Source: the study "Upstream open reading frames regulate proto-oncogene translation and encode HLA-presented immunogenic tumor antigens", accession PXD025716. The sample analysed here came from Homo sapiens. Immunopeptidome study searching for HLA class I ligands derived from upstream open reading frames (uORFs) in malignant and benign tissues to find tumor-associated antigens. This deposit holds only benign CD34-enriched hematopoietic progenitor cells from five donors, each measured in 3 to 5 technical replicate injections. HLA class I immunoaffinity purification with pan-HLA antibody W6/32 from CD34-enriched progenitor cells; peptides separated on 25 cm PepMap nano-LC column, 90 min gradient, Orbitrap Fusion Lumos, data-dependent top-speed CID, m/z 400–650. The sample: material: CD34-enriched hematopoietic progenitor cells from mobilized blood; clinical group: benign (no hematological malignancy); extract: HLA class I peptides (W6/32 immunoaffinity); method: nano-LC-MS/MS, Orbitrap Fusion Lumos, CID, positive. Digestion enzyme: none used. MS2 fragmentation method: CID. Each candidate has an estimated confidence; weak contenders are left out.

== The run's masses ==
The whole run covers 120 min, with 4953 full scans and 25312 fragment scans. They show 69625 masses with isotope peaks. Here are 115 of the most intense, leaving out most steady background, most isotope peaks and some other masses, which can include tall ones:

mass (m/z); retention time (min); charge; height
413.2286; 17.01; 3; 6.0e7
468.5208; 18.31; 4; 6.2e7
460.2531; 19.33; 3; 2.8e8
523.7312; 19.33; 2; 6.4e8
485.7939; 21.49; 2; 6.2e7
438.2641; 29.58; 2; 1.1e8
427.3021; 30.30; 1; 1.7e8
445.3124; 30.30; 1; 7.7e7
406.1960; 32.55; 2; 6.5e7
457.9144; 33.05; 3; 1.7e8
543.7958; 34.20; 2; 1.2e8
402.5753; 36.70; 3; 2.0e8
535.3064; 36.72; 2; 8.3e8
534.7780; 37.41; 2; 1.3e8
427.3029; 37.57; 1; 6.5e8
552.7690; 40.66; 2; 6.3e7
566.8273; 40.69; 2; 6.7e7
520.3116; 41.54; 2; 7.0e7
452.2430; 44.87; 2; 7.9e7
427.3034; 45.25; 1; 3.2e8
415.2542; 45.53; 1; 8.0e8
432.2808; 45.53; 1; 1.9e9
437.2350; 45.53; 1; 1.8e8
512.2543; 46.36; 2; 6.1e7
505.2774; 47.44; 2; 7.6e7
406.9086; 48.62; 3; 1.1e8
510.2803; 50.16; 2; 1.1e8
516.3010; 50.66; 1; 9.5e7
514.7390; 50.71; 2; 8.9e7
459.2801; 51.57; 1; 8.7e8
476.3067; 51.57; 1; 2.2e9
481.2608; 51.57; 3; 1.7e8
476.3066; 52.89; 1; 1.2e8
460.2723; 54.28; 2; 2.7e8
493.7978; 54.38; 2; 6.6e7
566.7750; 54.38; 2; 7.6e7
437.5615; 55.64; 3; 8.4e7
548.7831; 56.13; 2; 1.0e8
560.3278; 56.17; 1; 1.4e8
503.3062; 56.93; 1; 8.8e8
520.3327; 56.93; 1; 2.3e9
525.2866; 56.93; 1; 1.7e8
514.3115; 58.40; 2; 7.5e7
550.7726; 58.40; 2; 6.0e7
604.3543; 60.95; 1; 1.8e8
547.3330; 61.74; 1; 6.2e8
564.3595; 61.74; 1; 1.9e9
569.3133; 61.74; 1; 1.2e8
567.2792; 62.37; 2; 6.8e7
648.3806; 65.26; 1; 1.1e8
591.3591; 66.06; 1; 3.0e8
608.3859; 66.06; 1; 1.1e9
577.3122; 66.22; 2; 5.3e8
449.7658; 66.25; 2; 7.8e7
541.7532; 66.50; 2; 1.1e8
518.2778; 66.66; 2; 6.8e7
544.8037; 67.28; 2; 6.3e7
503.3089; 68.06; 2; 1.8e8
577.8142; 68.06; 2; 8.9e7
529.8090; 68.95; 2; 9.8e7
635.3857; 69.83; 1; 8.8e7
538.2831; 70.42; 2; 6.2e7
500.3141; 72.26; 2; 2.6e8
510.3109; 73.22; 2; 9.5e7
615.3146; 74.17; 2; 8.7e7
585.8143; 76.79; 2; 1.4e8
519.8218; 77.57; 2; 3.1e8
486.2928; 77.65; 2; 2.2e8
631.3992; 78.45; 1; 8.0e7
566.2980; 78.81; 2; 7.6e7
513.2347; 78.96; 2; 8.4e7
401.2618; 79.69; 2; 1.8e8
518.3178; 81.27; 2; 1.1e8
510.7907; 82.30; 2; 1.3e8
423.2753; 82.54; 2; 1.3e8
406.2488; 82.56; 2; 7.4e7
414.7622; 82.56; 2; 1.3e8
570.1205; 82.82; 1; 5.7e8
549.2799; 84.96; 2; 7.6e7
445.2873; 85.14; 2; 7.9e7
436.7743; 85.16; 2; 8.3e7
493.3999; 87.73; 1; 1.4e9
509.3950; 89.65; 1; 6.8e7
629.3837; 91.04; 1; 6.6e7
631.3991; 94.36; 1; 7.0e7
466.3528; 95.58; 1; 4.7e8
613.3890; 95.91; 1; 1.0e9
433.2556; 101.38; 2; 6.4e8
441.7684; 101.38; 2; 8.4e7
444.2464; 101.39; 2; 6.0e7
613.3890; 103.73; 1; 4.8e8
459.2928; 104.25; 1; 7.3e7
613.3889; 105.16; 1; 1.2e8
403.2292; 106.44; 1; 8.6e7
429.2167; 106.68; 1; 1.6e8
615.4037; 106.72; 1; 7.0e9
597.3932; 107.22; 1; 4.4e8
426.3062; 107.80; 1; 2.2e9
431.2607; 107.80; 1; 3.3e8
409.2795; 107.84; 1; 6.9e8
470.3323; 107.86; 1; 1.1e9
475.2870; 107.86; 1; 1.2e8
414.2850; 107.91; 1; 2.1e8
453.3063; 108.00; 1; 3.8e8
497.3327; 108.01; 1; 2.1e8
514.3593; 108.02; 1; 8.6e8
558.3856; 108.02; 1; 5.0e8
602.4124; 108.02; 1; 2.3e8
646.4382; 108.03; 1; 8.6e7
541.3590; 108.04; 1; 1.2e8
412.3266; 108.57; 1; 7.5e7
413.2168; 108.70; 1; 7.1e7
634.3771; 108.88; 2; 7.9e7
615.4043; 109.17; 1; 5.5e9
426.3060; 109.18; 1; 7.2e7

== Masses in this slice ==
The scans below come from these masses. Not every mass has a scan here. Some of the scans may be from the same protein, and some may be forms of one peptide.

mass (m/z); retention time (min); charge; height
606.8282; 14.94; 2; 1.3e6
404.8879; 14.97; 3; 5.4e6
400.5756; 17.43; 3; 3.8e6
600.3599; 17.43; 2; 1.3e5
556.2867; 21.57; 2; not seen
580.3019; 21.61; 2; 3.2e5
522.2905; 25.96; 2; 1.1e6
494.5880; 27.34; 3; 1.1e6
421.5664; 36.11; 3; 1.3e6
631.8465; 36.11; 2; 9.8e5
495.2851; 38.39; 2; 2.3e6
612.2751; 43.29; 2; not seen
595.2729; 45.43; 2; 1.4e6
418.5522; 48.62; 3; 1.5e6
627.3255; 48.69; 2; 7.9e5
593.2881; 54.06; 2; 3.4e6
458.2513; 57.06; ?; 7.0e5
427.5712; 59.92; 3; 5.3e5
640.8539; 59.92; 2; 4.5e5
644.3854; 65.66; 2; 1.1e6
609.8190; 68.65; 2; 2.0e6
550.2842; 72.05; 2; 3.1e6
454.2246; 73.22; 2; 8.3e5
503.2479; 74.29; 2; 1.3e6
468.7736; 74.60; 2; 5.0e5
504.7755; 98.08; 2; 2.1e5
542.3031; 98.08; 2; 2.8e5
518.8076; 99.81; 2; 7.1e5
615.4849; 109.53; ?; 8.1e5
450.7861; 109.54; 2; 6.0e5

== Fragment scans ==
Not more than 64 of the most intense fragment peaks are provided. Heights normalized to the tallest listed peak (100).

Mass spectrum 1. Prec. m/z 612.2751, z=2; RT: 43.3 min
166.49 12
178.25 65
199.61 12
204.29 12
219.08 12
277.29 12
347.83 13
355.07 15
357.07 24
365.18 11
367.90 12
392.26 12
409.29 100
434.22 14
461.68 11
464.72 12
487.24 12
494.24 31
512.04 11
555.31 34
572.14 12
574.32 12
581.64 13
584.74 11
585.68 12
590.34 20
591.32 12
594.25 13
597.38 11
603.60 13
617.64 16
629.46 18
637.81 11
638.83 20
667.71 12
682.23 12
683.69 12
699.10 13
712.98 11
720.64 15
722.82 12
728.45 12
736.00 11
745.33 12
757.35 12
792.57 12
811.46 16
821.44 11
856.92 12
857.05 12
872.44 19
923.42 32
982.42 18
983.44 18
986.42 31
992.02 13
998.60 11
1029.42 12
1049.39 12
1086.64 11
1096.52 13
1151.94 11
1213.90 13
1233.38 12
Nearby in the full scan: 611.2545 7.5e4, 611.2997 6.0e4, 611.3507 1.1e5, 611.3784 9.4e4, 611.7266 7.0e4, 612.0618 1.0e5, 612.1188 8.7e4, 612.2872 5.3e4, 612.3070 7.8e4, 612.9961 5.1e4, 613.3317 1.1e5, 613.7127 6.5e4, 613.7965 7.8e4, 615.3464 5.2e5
Peak identities: -
Shortlist: not identified

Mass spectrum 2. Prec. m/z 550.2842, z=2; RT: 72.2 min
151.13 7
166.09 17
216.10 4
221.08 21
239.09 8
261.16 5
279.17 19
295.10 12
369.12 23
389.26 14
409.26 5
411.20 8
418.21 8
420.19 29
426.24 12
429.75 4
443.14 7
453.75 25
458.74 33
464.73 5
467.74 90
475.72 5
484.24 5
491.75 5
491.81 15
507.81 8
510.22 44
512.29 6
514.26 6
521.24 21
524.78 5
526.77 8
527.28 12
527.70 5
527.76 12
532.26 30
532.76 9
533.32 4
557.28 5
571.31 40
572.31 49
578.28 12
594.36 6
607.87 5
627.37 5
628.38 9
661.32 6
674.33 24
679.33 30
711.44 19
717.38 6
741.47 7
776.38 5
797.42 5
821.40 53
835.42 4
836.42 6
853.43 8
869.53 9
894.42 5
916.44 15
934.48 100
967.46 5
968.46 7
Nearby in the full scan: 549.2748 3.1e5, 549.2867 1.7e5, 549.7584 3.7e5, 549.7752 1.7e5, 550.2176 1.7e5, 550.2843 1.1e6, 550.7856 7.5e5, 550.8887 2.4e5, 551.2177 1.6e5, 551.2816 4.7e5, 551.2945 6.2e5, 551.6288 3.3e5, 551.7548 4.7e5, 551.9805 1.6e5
Peak identities: 166.09: y1 +F; 279.17: y2 +L; 426.24: y3 +F; 557.28: y4 +M; 674.33: b6; 821.40: b7 +F; 411.20: b7^2; 934.48: b8 +L; 467.74: b8^2; 261.16: y2-18; 458.74: b8-18^2
Shortlist:
#1 SRVAEMFLF - confident, 99%
Protein: Trimethylguanosine synthase (TGS1, Q96RS0)

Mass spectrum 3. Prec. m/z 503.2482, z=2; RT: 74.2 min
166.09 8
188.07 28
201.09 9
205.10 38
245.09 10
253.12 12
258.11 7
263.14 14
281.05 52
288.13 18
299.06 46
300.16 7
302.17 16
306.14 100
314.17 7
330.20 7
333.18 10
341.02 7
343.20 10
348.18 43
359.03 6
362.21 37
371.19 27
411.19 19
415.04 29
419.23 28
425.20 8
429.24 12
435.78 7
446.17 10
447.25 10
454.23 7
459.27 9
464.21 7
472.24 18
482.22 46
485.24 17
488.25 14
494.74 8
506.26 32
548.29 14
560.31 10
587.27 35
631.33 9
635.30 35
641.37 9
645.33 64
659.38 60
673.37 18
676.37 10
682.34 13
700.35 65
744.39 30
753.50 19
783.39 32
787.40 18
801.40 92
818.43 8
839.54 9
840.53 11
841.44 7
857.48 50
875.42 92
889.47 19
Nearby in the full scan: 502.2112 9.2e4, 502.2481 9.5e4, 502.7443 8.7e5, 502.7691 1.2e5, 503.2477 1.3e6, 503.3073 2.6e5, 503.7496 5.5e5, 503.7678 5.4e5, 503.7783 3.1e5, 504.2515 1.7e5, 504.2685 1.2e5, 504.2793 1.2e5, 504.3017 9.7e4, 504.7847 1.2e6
Peak identities: 205.10: y1 +W; 306.14: y2 +T; 419.23: y3 +L; 506.26: y4 +S; 635.30: y5 +E; 201.09: b2 +AE; 258.11: b3 +G; 371.19: b4 +L; 587.27: b6 +ES; 700.35: b7 +L; 801.40: b8 +T; 288.13: y2-18; 488.25: y4-18; 787.40: y7-18; 482.22: b5-18; 682.34: b7-18; 783.39: b8-18; 343.20: a4; 494.74: precursor-17^2; 300.16: int. EGL; 302.17: int. SLT
Shortlist:
#1 AEGLESLTW - confident, 99%
Protein: CD177 antigen (CD177, Q8N6Q3)
Probable co-eluting peptide: VADPYVVIM (2+), giving 263.14: y2; 362.21: y3; 645.33: b6; 744.39: b7; 857.48: b8

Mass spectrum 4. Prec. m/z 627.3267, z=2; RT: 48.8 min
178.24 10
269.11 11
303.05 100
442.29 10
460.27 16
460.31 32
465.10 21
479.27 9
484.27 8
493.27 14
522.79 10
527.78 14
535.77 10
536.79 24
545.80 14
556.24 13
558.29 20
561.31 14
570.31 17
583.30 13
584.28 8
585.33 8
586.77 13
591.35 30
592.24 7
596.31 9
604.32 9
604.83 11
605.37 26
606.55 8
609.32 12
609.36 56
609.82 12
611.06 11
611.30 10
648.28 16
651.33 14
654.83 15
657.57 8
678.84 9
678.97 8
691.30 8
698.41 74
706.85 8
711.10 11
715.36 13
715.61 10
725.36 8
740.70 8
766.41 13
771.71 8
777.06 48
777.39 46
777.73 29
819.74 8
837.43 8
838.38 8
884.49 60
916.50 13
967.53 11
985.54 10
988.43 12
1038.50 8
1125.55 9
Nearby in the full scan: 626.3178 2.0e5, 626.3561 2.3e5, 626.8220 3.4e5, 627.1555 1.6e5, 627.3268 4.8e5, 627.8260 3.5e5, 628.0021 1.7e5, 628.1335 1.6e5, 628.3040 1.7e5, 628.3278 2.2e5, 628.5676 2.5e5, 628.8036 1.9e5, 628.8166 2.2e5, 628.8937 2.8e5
Peak identities: 269.11: y2 +SY; 556.24: y4 +WT; 1125.55: y8; 585.33: b4; 698.41: b5 +I; 884.49: b6 +W; 985.54: b7 +T; 493.27: b7^2; 536.79: b8^2 +S; 967.53: b7-18; 484.27: b7-18^2; 527.78: b8-18^2; 570.31: int. RNWI
Shortlist:
#1 KRNWIWTSY - confident, 99%
Protein: General transcription factor 3C polypeptide 1 (GTF3C1, Q12789)

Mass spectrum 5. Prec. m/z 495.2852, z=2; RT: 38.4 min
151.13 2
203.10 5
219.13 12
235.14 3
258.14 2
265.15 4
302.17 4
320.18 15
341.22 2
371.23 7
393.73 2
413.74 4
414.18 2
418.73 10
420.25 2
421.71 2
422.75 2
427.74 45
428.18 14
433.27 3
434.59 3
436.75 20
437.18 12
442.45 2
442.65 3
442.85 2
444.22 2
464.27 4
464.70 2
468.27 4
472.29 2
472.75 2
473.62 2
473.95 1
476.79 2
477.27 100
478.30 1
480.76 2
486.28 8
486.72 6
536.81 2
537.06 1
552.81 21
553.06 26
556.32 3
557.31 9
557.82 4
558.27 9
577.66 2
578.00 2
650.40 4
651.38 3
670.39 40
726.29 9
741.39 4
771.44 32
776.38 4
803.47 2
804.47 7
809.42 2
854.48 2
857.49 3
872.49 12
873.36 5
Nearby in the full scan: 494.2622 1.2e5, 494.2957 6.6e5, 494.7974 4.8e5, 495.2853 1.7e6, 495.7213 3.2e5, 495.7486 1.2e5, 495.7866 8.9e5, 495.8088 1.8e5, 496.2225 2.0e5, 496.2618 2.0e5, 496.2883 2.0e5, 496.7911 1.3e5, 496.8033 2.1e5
Peak identities: 219.13: y2 +TV; 320.18: y3 +T; 433.27: y4 +L; 444.22: b4; 557.31: b5 +L; 670.39: b6 +L; 771.44: b7 +T; 872.49: b8 +T; 436.75: b8^2; 302.17: y3-18; 854.48: b8-18; 427.74: b8-18^2; 486.28: precursor-18^2
Shortlist:
#1 ARSELLTTV - confident, 99%
Protein: General transcription factor 3C polypeptide 1 (GTF3C1, Q12789)

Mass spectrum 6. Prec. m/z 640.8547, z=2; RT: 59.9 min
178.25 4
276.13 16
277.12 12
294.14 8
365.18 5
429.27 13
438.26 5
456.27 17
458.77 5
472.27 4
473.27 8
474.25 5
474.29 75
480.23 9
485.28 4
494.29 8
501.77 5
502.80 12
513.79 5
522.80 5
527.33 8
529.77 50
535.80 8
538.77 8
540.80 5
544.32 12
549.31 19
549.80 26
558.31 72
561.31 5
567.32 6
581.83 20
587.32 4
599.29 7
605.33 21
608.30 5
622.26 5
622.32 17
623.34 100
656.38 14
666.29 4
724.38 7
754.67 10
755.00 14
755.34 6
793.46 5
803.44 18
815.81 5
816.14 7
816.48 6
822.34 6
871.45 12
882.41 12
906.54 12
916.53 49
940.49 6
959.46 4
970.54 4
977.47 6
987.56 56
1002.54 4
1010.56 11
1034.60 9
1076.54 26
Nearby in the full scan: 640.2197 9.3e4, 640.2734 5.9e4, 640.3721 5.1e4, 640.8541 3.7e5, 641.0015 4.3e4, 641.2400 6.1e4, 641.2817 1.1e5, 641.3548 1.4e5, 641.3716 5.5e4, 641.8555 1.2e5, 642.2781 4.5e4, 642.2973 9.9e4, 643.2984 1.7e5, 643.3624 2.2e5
Peak identities: 294.14: y2 +QF; 365.18: y3 +A; 527.33: b4; 656.38: b5 +E; 803.44: b6 +F; 916.53: b7 +L; 458.77: b7^2; 987.56: b8 +A; 494.29: b8^2; 558.31: b9^2 +Q; 276.13: y2-18; 277.12: y2-17; 608.30: y5-17; 970.54: b8-17; 485.28: b8-18^2; 549.31: b9-18^2; 549.80: b9-17^2
Shortlist:
#1 KRIEEFLAQF - confident, 99%
Protein: Origin recognition complex subunit 3 (ORC3, Q9UBD5)

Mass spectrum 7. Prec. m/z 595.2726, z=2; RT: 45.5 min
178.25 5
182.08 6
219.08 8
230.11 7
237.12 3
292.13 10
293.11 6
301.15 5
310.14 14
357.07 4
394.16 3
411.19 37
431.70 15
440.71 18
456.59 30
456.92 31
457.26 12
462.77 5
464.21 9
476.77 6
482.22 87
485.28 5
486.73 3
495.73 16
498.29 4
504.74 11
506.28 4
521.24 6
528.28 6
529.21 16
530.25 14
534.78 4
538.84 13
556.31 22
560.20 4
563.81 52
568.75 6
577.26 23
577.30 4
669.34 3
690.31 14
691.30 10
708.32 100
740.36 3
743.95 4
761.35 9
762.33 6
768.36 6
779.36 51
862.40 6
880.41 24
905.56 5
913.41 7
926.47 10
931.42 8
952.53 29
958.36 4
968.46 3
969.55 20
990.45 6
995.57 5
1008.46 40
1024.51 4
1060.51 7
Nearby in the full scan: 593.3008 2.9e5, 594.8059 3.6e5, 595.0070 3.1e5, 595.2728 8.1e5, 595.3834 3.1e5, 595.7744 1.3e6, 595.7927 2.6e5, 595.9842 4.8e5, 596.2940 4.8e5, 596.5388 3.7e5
Peak identities: 182.08: y1 +Y; 310.14: y2 +Q; 411.19: y3 +T; 482.22: y4 +A; 708.32: b6; 779.36: b7 +A; 880.41: b8 +T; 1008.46: b9 +Q; 292.13: y2-18; 293.11: y2-17; 394.16: y3-17; 464.21: y4-18; 577.30: y5-18; 740.36: y6-18; 690.31: b6-18; 691.30: b6-17; 761.35: b7-18; 762.33: b7-17; 862.40: b8-18; 990.45: b9-18; 230.11: a2; 301.15: int. ATQ
Shortlist:
#1 QESSYIATQY - probable, 90%
Protein: Delta(14)-sterol reductase LBR (LBR, Q14739)

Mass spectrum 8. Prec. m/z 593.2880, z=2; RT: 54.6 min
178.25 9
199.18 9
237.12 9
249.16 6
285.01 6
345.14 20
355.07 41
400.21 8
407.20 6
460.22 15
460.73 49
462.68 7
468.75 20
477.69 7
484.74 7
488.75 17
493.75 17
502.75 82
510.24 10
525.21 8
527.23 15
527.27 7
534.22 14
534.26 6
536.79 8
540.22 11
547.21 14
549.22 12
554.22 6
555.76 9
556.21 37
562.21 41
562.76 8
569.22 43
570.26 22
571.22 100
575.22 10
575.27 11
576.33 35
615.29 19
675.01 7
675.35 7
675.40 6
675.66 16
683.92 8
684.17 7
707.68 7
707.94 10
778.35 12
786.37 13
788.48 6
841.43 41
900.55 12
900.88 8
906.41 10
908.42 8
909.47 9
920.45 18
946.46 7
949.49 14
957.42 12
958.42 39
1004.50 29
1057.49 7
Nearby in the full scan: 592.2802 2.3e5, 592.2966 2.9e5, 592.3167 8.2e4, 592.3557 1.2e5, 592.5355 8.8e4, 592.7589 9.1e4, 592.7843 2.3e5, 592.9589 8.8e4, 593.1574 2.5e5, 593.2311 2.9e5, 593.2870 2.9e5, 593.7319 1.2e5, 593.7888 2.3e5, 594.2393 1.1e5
Peak identities: 345.14: y2 +YY; 786.37: y7; 400.21: b3 +GRW; 841.43: b8; 1004.50: b9 +Y; 502.75: b9^2; 493.75: b9-18^2
Shortlist:
#1 GRWPGSSLYY - probable, 90%
Protein: Delta(14)-sterol reductase LBR (LBR, Q14739)

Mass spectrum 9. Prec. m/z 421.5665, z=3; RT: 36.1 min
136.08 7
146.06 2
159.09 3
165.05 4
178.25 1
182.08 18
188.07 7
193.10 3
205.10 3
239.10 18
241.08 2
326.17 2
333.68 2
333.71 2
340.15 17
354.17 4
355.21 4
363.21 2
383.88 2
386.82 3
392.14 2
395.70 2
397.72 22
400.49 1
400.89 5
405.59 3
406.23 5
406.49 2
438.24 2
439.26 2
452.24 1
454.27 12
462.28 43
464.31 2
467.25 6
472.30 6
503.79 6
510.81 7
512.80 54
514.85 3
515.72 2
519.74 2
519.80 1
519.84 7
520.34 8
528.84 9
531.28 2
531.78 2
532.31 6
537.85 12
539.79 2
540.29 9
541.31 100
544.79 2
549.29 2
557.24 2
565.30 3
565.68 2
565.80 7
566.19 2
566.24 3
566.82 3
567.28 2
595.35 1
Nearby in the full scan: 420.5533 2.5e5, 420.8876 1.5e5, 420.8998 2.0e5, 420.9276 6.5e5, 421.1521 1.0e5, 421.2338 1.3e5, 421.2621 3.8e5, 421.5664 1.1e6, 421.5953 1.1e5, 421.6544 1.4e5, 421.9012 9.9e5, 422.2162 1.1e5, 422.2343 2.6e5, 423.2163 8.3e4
Peak identities: 182.08: y1 +Y; 239.10: y2 +G; 340.15: y3 +T; 363.21: b6^2; 462.28: b8^2 +VV; 512.80: b9^2 +T; 541.31: b10^2 +G; 544.79: y10-18^2; 503.79: b9-18^2; 532.31: b10-18^2; 136.08: imm(Y)
Shortlist:
#1 RRLPSDVVTGY - probable, 90%
Protein: INO80 complex subunit C (INO80C, Q6PI98)

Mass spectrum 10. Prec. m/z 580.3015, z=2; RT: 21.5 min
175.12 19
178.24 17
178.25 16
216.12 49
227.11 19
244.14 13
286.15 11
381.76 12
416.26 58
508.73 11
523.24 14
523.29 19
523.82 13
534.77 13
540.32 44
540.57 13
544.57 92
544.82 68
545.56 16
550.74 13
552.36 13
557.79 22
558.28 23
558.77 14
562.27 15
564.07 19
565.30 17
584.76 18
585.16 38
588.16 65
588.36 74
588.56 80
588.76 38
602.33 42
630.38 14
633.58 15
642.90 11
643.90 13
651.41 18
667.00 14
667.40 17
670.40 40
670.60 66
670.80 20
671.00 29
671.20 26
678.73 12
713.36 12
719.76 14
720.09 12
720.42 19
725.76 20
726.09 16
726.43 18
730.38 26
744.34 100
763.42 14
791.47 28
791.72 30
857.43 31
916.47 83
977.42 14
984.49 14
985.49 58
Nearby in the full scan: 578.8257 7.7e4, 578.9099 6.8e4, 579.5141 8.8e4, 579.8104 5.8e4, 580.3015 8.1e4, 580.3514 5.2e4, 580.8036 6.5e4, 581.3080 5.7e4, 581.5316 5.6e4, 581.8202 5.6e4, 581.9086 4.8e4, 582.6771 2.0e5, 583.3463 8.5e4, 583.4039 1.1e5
Peak identities: 175.12: y1 +R; 416.26: y3 +LQ; 602.33: y5 +GE; 730.38: y6 +Q; 916.47: y7 +W; 244.14: b2 +SR; 558.28: b4 +WQ; 744.34: b6 +GE; 857.43: b7 +L; 985.49: b8 +Q; 286.15: y2-17; 713.36: y6-17; 227.11: b2-17
Shortlist:
#1 SRWQGELQR - confident, 99%
Protein: General transcription factor 3C polypeptide 1 (GTF3C1, Q12789)

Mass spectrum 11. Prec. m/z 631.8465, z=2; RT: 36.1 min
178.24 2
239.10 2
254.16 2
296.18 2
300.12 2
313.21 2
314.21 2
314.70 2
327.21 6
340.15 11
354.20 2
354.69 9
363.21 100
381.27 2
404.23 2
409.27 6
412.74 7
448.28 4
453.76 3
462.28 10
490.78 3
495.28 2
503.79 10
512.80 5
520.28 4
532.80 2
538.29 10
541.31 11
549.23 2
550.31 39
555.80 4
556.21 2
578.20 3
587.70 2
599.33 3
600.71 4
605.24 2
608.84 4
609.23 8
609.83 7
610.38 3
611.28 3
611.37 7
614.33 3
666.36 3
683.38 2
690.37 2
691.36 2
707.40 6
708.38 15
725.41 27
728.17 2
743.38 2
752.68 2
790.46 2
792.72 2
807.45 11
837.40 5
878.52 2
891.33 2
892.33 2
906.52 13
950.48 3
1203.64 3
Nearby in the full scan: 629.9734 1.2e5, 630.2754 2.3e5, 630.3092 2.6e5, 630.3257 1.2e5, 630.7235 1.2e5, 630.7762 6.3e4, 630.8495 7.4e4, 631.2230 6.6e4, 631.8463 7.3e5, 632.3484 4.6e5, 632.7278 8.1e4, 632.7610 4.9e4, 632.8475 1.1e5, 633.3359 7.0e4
Same neutral mass as scan 9, in a different charge state and at about the same time. Recurring here: scan 9's b6^2, b8^2, b9^2, b10^2, y2 and y3.
Peak identities: 239.10: y2 +GY; 340.15: y3 +T; 538.29: y5 +VV; 837.40: y8 +PSD; 950.48: y9 +L; 313.21: b2 +RR; 610.38: b5 +LPS; 725.41: b6 +D; 363.21: b6^2; 412.74: b7^2 +V; 462.28: b8^2 +V; 512.80: b9^2 +T; 541.31: b10^2 +G; 520.28: y5-18; 296.18: b2-17; 409.27: b3-17; 707.40: b6-18; 708.38: b6-17; 354.20: b6-18^2; 354.69: b6-17^2; 807.45: b7-17; 404.23: b7-17^2; 906.52: b8-17; 453.76: b8-17^2; 503.79: b9-18^2; 532.80: b10-17^2; 300.12: int. PSD
Shortlist:
#1 RRLPSDVVTGY - confident, 99%
Protein: INO80 complex subunit C (INO80C, Q6PI98)

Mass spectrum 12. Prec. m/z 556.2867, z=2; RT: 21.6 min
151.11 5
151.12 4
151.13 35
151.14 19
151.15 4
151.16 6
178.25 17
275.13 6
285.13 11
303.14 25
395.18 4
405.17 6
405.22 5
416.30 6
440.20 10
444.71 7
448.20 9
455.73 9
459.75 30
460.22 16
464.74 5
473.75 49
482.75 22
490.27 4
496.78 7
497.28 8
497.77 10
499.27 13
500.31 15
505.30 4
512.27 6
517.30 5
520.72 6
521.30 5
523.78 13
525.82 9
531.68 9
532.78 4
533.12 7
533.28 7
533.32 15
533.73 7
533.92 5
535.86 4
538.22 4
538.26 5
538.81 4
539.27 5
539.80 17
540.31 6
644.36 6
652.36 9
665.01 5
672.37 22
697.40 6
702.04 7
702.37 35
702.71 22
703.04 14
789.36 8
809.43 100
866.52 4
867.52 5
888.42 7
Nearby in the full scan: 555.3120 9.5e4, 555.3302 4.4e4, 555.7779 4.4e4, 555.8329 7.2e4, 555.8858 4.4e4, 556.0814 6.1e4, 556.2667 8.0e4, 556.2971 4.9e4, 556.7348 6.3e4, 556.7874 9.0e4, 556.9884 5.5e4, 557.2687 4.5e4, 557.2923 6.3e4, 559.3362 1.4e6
Peak identities: 303.14: y2 +HF; 440.20: y3 +H; 539.27: y4 +V; 652.36: y5 +L; 460.22: b4; 672.37: b6 +LV; 809.43: b7 +H; 405.22: b7^2; 473.75: b8^2 +H; 285.13: y2-18; 464.74: b8-18^2
Shortlist:
#1 SRTDLVHHF - confident, 99%
Protein: Very large A-kinase anchor protein (CRYBG3, Q68DQ2)

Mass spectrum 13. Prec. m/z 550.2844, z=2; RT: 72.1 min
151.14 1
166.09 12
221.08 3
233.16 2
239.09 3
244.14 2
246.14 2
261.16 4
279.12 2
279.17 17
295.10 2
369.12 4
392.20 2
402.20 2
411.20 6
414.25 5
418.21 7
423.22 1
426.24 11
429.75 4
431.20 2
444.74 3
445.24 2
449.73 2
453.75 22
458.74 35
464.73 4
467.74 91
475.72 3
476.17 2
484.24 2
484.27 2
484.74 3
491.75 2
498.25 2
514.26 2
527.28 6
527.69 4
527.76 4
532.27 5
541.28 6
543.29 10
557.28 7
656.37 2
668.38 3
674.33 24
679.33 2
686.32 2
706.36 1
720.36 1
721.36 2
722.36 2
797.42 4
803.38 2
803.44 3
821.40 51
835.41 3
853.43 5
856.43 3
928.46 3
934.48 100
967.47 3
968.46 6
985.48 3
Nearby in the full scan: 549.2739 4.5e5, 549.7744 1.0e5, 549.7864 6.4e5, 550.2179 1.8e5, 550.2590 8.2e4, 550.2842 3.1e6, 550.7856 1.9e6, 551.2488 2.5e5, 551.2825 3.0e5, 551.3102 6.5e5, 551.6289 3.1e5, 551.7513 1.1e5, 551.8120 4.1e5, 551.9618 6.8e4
Same precursor as scan 2 and at about the same time. The peaks in common include scan 2's b7, b7^2, b8, b8^2, y1, y2, y3 and y4.
Peak identities: 166.09: y1 +F; 279.17: y2 +L; 426.24: y3 +F; 557.28: y4 +M; 686.32: y5 +E; 856.43: y7 +VA; 244.14: b2 +SR; 414.25: b4 +VA; 543.29: b5 +E; 674.33: b6 +M; 821.40: b7 +F; 411.20: b7^2; 934.48: b8 +L; 467.74: b8^2; 261.16: y2-18; 498.25: y8-17^2; 803.38: b7-18; 402.20: b7-18^2; 458.74: b8-18^2; 541.28: precursor-18^2; 279.12: int. MF; 392.20: int. MFL; 431.20: int. VAEM
Shortlist:
#1 SRVAEMFLF - confident, 99%
Protein: Trimethylguanosine synthase (TGS1, Q96RS0)

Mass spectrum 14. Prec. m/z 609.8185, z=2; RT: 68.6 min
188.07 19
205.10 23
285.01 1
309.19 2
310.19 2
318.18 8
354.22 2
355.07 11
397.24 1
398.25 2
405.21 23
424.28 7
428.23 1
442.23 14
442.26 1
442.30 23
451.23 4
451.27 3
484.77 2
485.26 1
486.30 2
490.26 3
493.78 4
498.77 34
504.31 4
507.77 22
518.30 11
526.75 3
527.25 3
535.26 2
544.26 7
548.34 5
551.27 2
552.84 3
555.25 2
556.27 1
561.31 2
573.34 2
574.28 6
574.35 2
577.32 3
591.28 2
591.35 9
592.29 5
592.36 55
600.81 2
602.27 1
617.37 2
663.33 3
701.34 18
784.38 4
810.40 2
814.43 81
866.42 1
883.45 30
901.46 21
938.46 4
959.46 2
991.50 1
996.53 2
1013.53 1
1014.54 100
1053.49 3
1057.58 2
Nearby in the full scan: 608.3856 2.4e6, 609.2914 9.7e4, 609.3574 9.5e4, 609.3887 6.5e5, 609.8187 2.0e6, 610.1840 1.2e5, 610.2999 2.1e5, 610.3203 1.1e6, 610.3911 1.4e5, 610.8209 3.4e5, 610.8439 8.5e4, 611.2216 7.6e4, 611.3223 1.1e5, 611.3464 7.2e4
Peak identities: 205.10: y1 +W; 318.18: y2 +L; 405.21: y3 +S; 518.30: y4 +I; 617.37: y5 +V; 991.50: y8 +MNE; 602.27: b5; 701.34: b6 +V; 814.43: b7 +I; 901.46: b8 +S; 451.23: b8^2; 1014.54: b9 +L; 507.77: b9^2; 883.45: b8-18; 442.23: b8-18^2; 996.53: b9-18; 498.77: b9-18^2; 574.28: a5; 600.81: precursor-18^2
Shortlist:
#1 ARMNEVISLW - confident, 99%
Protein: Spectrin alpha chain, non-erythrocytic 1 (SPTAN1, Q13813)

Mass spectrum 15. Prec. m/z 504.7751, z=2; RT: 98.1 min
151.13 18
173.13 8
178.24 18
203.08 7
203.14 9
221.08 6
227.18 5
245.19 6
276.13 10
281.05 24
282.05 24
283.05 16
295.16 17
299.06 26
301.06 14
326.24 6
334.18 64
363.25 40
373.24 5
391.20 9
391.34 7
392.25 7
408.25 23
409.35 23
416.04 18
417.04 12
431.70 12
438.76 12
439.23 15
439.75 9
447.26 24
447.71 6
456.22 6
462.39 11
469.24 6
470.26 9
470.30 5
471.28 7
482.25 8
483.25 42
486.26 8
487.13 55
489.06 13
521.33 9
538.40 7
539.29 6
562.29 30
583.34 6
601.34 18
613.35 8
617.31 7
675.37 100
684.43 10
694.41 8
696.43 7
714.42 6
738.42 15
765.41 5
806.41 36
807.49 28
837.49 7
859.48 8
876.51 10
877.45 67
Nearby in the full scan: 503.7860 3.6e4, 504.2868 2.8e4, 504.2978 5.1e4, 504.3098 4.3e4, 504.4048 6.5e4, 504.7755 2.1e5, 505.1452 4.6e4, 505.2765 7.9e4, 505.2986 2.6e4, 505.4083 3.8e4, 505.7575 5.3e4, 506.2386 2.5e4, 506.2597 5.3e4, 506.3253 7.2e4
Peak identities: 203.14: y2 +AL; 447.26: y4 +IM; 334.18: b3 +YLG; 562.29: b5 +DL; 675.37: b6 +I; 806.41: b7 +M; 877.45: b8 +A
Shortlist:
#1 YLGDLIMAL - confident, 99%
Protein: Delta(14)-sterol reductase LBR (LBR, Q14739) (or a close relative)

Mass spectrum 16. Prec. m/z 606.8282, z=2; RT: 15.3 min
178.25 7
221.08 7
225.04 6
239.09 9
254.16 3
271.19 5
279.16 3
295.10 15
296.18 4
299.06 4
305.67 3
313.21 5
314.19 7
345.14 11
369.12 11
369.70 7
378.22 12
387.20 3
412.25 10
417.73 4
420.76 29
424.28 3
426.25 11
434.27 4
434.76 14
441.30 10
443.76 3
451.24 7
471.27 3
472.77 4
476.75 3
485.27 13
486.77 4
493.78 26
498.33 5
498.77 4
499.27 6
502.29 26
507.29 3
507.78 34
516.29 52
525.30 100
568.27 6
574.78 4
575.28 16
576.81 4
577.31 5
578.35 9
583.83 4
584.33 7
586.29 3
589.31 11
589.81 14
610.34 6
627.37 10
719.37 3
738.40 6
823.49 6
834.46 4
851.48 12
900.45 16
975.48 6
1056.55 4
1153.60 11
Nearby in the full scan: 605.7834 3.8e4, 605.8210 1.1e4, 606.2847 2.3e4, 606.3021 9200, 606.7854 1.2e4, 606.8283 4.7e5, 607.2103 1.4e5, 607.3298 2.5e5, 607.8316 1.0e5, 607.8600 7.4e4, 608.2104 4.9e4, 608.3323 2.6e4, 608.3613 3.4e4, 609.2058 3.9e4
Peak identities: 345.14: y2 +YY; 586.29: y4 +QI; 900.45: y7 +KGE; 1056.55: y8 +R; 313.21: b2 +RR; 441.30: b3 +K; 498.33: b4 +G; 627.37: b5 +E; 314.19: b5^2; 378.22: b6^2 +Q; 434.76: b7^2 +I; 516.29: b8^2 +Y; 568.27: y4-18; 296.18: b2-17; 424.28: b3-17; 610.34: b5-17; 305.67: b5-17^2; 738.40: b6-17; 369.70: b6-17^2; 851.48: b7-17; 426.25: b7-17^2; 507.29: b8-18^2; 507.78: b8-17^2; 471.27: int. RKGE
Shortlist:
#1 RRKGEQIYY - confident, 99%
Protein: Lymphocyte antigen 86 (LY86, O95711)

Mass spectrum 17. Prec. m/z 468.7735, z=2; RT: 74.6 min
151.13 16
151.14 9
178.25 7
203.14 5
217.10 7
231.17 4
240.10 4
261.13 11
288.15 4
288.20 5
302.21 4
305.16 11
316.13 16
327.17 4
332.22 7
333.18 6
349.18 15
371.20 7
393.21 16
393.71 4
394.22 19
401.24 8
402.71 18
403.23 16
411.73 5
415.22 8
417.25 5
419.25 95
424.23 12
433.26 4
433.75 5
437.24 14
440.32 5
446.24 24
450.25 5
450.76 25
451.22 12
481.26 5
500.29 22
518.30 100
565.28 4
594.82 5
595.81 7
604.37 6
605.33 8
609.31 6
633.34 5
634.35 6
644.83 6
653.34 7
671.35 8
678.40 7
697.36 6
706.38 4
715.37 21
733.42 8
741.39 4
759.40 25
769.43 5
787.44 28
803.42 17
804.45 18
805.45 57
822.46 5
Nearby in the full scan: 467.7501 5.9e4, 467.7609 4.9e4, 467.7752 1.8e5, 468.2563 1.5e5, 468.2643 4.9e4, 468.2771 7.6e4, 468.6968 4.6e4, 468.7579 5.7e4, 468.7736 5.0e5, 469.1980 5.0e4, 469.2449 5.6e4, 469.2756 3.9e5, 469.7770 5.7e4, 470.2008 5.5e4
Peak identities: 231.17: y2 +VL; 332.22: y3 +T; 419.25: y4 +S; 518.30: b5; 605.33: b6 +S; 706.38: b7 +T; 805.45: b8 +V; 401.24: y4-18; 500.29: b5-18; 787.44: b8-18; 288.15: int. VST
Shortlist:
#1 FLASVSTVL - confident, 99%
Protein: Hemoglobin subunit alpha (HBA1, P69905) (or a close relative)

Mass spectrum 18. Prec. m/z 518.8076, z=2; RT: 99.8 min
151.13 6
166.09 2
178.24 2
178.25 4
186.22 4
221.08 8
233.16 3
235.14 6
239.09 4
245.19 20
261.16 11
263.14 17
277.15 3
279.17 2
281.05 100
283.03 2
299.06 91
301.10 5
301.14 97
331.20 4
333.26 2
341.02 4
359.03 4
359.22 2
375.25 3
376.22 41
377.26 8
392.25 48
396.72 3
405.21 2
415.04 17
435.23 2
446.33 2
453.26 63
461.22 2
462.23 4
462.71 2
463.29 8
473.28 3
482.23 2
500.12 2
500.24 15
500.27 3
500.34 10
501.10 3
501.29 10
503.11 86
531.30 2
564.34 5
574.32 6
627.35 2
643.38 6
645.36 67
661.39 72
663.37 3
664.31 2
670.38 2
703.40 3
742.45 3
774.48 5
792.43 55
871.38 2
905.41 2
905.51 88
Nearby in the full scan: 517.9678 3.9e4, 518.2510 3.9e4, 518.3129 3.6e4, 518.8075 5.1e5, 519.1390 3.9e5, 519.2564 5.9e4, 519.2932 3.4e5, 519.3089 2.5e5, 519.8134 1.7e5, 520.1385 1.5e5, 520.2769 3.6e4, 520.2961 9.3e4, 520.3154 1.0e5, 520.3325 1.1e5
Peak identities: 245.19: y2 +LL; 392.25: y3 +F; 463.29: y4 +A; 564.34: y5 +T; 661.39: y6 +P; 263.14: b2 +VY; 376.22: b3 +L; 473.28: b4 +P; 574.32: b5 +T; 645.36: b6 +A; 792.43: b7 +F; 905.51: b8 +L; 643.38: y6-18; 627.35: b6-18; 235.14: a2; 233.16: int. FL-28; 261.16: int. FL; 277.15: int. YL
Shortlist:
#1 VYLPTAFLL - confident, 99%
Protein: Palmitoyltransferase ZDHHC13 (ZDHHC13, Q8IUH4)

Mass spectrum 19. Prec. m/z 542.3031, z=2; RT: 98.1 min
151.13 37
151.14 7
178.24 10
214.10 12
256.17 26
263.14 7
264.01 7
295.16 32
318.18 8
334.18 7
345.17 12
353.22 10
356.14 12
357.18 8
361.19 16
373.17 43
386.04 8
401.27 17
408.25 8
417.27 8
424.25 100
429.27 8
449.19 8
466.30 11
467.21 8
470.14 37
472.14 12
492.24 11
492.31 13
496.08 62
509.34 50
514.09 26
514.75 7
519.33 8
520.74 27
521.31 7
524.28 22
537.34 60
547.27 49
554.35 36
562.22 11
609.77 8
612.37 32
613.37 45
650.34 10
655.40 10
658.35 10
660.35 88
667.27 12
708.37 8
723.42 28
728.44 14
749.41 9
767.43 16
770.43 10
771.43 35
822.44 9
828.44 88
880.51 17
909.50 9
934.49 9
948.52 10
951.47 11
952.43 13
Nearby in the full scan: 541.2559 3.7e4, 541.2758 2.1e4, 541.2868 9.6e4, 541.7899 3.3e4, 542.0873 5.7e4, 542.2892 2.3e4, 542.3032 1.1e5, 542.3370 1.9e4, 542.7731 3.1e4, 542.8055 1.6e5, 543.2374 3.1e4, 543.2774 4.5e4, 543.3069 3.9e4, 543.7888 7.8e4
Peak identities: 361.19: y3 +WGV; 547.27: y4 +W; 660.35: y5 +L; 828.44: y7 +PA; 256.17: b3 +ALA; 353.22: b4 +P; 424.25: b5 +A; 537.34: b6 +L; 723.42: b7 +W; 909.50: b8 +W; 519.33: b6-18; 509.34: a6
Shortlist:
#1 ALAPALWWGV - confident, 99%
Protein: CD177 antigen (CD177, Q8N6Q3)
Probable co-eluting peptide: NEIPSLILW (2+), giving 318.18: y2; 357.18: b3; 728.44: y6; 767.43: b7; 880.51: b8

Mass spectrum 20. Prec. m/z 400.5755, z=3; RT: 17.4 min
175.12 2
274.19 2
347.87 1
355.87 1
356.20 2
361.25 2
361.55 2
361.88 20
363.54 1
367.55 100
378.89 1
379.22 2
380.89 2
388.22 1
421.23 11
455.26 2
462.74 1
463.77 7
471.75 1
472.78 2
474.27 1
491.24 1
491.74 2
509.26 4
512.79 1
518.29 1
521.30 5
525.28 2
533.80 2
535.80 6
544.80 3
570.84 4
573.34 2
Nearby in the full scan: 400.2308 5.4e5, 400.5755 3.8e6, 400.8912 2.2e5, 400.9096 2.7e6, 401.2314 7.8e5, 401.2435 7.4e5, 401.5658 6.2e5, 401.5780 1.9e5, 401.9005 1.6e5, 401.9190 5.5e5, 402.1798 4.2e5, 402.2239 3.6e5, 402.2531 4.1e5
Peak identities: 274.19: y2 +RV; 573.34: y5 +GLE; 463.77: b7^2; 455.26: b7-17^2
Shortlist:
#1 RRWKGLERV - probable, 90%
Protein: E3 ubiquitin-protein ligase RNF213 (RNF213, Q63HN8)

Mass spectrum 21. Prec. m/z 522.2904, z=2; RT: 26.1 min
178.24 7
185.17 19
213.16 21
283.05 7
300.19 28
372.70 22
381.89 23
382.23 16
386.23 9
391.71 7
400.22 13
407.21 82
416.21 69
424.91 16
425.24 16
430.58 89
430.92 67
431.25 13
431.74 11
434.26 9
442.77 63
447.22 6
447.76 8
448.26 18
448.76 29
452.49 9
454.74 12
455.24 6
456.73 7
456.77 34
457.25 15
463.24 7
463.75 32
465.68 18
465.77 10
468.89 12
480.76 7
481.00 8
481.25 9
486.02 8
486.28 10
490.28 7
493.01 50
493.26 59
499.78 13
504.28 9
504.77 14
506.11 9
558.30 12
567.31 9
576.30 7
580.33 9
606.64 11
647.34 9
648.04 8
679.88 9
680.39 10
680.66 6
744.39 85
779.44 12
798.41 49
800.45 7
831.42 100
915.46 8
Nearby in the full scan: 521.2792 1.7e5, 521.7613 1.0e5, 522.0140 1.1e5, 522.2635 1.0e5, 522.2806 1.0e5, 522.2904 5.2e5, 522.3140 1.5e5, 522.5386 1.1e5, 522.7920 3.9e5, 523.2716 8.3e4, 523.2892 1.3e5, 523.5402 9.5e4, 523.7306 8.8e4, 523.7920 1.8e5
Peak identities: 576.30: y5; 647.34: y6 +A; 744.39: y7 +P; 372.70: y7^2; 831.42: y8 +S; 416.21: y8^2; 213.16: b2 +VL; 300.19: b3 +S; 407.21: y8-18^2; 454.74: b9-18^2; 455.24: b9-17^2; 185.17: a2
Shortlist:
#1 VLSPADKTNV - confident, 99%
Protein: Hemoglobin subunit alpha (HBA1, P69905) (or a close relative)

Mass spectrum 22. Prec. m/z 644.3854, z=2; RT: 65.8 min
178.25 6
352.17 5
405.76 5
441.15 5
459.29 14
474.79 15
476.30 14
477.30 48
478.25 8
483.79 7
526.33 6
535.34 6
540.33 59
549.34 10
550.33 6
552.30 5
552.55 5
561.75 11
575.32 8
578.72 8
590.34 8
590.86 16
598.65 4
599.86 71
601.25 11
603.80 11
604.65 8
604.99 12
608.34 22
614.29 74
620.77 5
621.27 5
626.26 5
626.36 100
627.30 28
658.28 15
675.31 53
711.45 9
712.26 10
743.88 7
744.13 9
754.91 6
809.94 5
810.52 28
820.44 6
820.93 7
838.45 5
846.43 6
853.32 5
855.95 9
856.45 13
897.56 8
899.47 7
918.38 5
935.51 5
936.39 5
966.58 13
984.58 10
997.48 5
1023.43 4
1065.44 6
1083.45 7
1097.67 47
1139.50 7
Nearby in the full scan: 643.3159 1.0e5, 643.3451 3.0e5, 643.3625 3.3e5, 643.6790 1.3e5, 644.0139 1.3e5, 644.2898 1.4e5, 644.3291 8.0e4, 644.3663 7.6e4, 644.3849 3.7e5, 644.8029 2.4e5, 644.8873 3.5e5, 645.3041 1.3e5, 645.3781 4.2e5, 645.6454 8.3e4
Peak identities: 478.25: y5; 711.45: b6; 810.52: b7 +V; 405.76: b7^2; 897.56: b8 +S; 984.58: b9 +S; 1097.67: b10 +I; 549.34: b10^2; 599.86: b11^2 +T; 966.58: b9-18; 483.79: b9-18^2; 540.33: b10-18^2; 590.86: b11-18^2
Shortlist:
#1 RLISQIVSSITA - confident, 99%
Protein: Tubulin alpha-1B chain (TUBA1B, P68363) (or a close relative)

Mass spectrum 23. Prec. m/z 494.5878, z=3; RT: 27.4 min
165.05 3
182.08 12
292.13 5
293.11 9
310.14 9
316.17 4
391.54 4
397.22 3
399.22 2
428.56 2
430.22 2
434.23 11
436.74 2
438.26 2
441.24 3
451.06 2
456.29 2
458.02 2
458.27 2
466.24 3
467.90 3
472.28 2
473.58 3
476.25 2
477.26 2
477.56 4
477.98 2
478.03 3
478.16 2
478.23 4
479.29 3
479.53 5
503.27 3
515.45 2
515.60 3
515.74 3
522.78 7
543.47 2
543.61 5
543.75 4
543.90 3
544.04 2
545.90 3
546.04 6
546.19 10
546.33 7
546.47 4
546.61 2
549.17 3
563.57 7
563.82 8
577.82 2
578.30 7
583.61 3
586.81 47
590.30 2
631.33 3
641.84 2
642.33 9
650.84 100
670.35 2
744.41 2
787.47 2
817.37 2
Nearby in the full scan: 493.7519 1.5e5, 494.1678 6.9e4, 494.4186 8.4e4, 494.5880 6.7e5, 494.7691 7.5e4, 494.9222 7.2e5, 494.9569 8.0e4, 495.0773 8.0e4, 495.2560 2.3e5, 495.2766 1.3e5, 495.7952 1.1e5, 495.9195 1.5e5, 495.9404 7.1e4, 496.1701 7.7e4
Peak identities: 182.08: y1 +Y; 310.14: y2 +Q; 503.27: b4; 631.33: b5 +Q; 316.17: b5^2; 466.24: b8^2 +GKD; 522.78: b9^2 +L; 586.81: b10^2 +Q; 650.84: b11^2 +Q; 292.13: y2-18; 293.11: y2-17; 578.30: b10-17^2; 641.84: b11-18^2; 642.33: b11-17^2
Shortlist:
#1 ARFQQGKDLQQY - confident, 99%
Protein: E3 ubiquitin-protein ligase RNF213 (RNF213, Q63HN8)

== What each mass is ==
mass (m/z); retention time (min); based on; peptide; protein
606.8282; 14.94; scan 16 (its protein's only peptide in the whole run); RRKGEQIYY; LY86 (rests on one peptide)
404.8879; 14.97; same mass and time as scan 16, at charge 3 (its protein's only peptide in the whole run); RRKGEQIYY; LY86 (rests on one peptide)
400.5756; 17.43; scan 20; RRWKGLERV; RNF213
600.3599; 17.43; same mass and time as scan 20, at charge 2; RRWKGLERV; RNF213
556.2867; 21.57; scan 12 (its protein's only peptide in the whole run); SRTDLVHHF; CRYBG3 (rests on one peptide)
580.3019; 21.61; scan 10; SRWQGELQR; GTF3C1
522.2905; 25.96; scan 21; VLSPADKTNV; HBA1 (or a close relative)
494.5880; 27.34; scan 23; ARFQQGKDLQQY; RNF213
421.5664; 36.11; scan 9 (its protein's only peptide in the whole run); RRLPSDVVTGY; INO80C (rests on one peptide)
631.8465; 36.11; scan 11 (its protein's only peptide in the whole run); RRLPSDVVTGY; INO80C (rests on one peptide)
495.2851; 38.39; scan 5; ARSELLTTV; GTF3C1
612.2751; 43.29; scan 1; no label; -
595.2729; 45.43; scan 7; QESSYIATQY; LBR
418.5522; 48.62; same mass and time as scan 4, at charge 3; KRNWIWTSY; GTF3C1
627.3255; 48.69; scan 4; KRNWIWTSY; GTF3C1
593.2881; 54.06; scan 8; GRWPGSSLYY; LBR
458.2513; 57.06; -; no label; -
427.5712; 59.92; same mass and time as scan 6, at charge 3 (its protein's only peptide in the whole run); KRIEEFLAQF; ORC3 (rests on one peptide)
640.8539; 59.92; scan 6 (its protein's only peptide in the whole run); KRIEEFLAQF; ORC3 (rests on one peptide)
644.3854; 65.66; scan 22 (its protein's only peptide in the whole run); RLISQIVSSITA; TUBA1B (or a close relative) (rests on one peptide)
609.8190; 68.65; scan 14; ARMNEVISLW; SPTAN1
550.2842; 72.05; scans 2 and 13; SRVAEMFLF; TGS1
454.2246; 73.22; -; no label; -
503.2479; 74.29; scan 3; AEGLESLTW; CD177
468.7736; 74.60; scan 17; FLASVSTVL; HBA1 (or a close relative)
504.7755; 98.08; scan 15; YLGDLIMAL; LBR (or a close relative)
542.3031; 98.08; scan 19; ALAPALWWGV; CD177
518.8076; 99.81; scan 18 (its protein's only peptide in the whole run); VYLPTAFLL; ZDHHC13 (rests on one peptide)
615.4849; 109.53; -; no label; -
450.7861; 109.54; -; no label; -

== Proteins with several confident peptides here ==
- Scans 3 and 19: 2 peptides of CD177 antigen (CD177, Q8N6Q3). These scans cover residues 410-418 and 423-432 of its 437 residues.
- Scans 4, 5 and 10: 3 peptides of General transcription factor 3C polypeptide 1 (GTF3C1, Q12789). These scans cover residues 187-195, 448-456 and 1128-1136 of its 2109 residues.
- Scans 7, 8 and 15: 3 peptides of Delta(14)-sterol reductase LBR (LBR, Q14739). These scans cover residues 14-23, 157-166 and 548-556 of its 615 residues. 1 of the peptides could also come from a close relative.
- Scans 17 and 21: 2 peptides of Hemoglobin subunit alpha (HBA1, P69905). These scans cover residues 2-11 and 129-137 of its 142 residues.
- Scans 20 and 23: 2 peptides of E3 ubiquitin-protein ligase RNF213 (RNF213, Q63HN8). These scans cover residues 2826-2837 and 4492-4500 of its 5207 residues.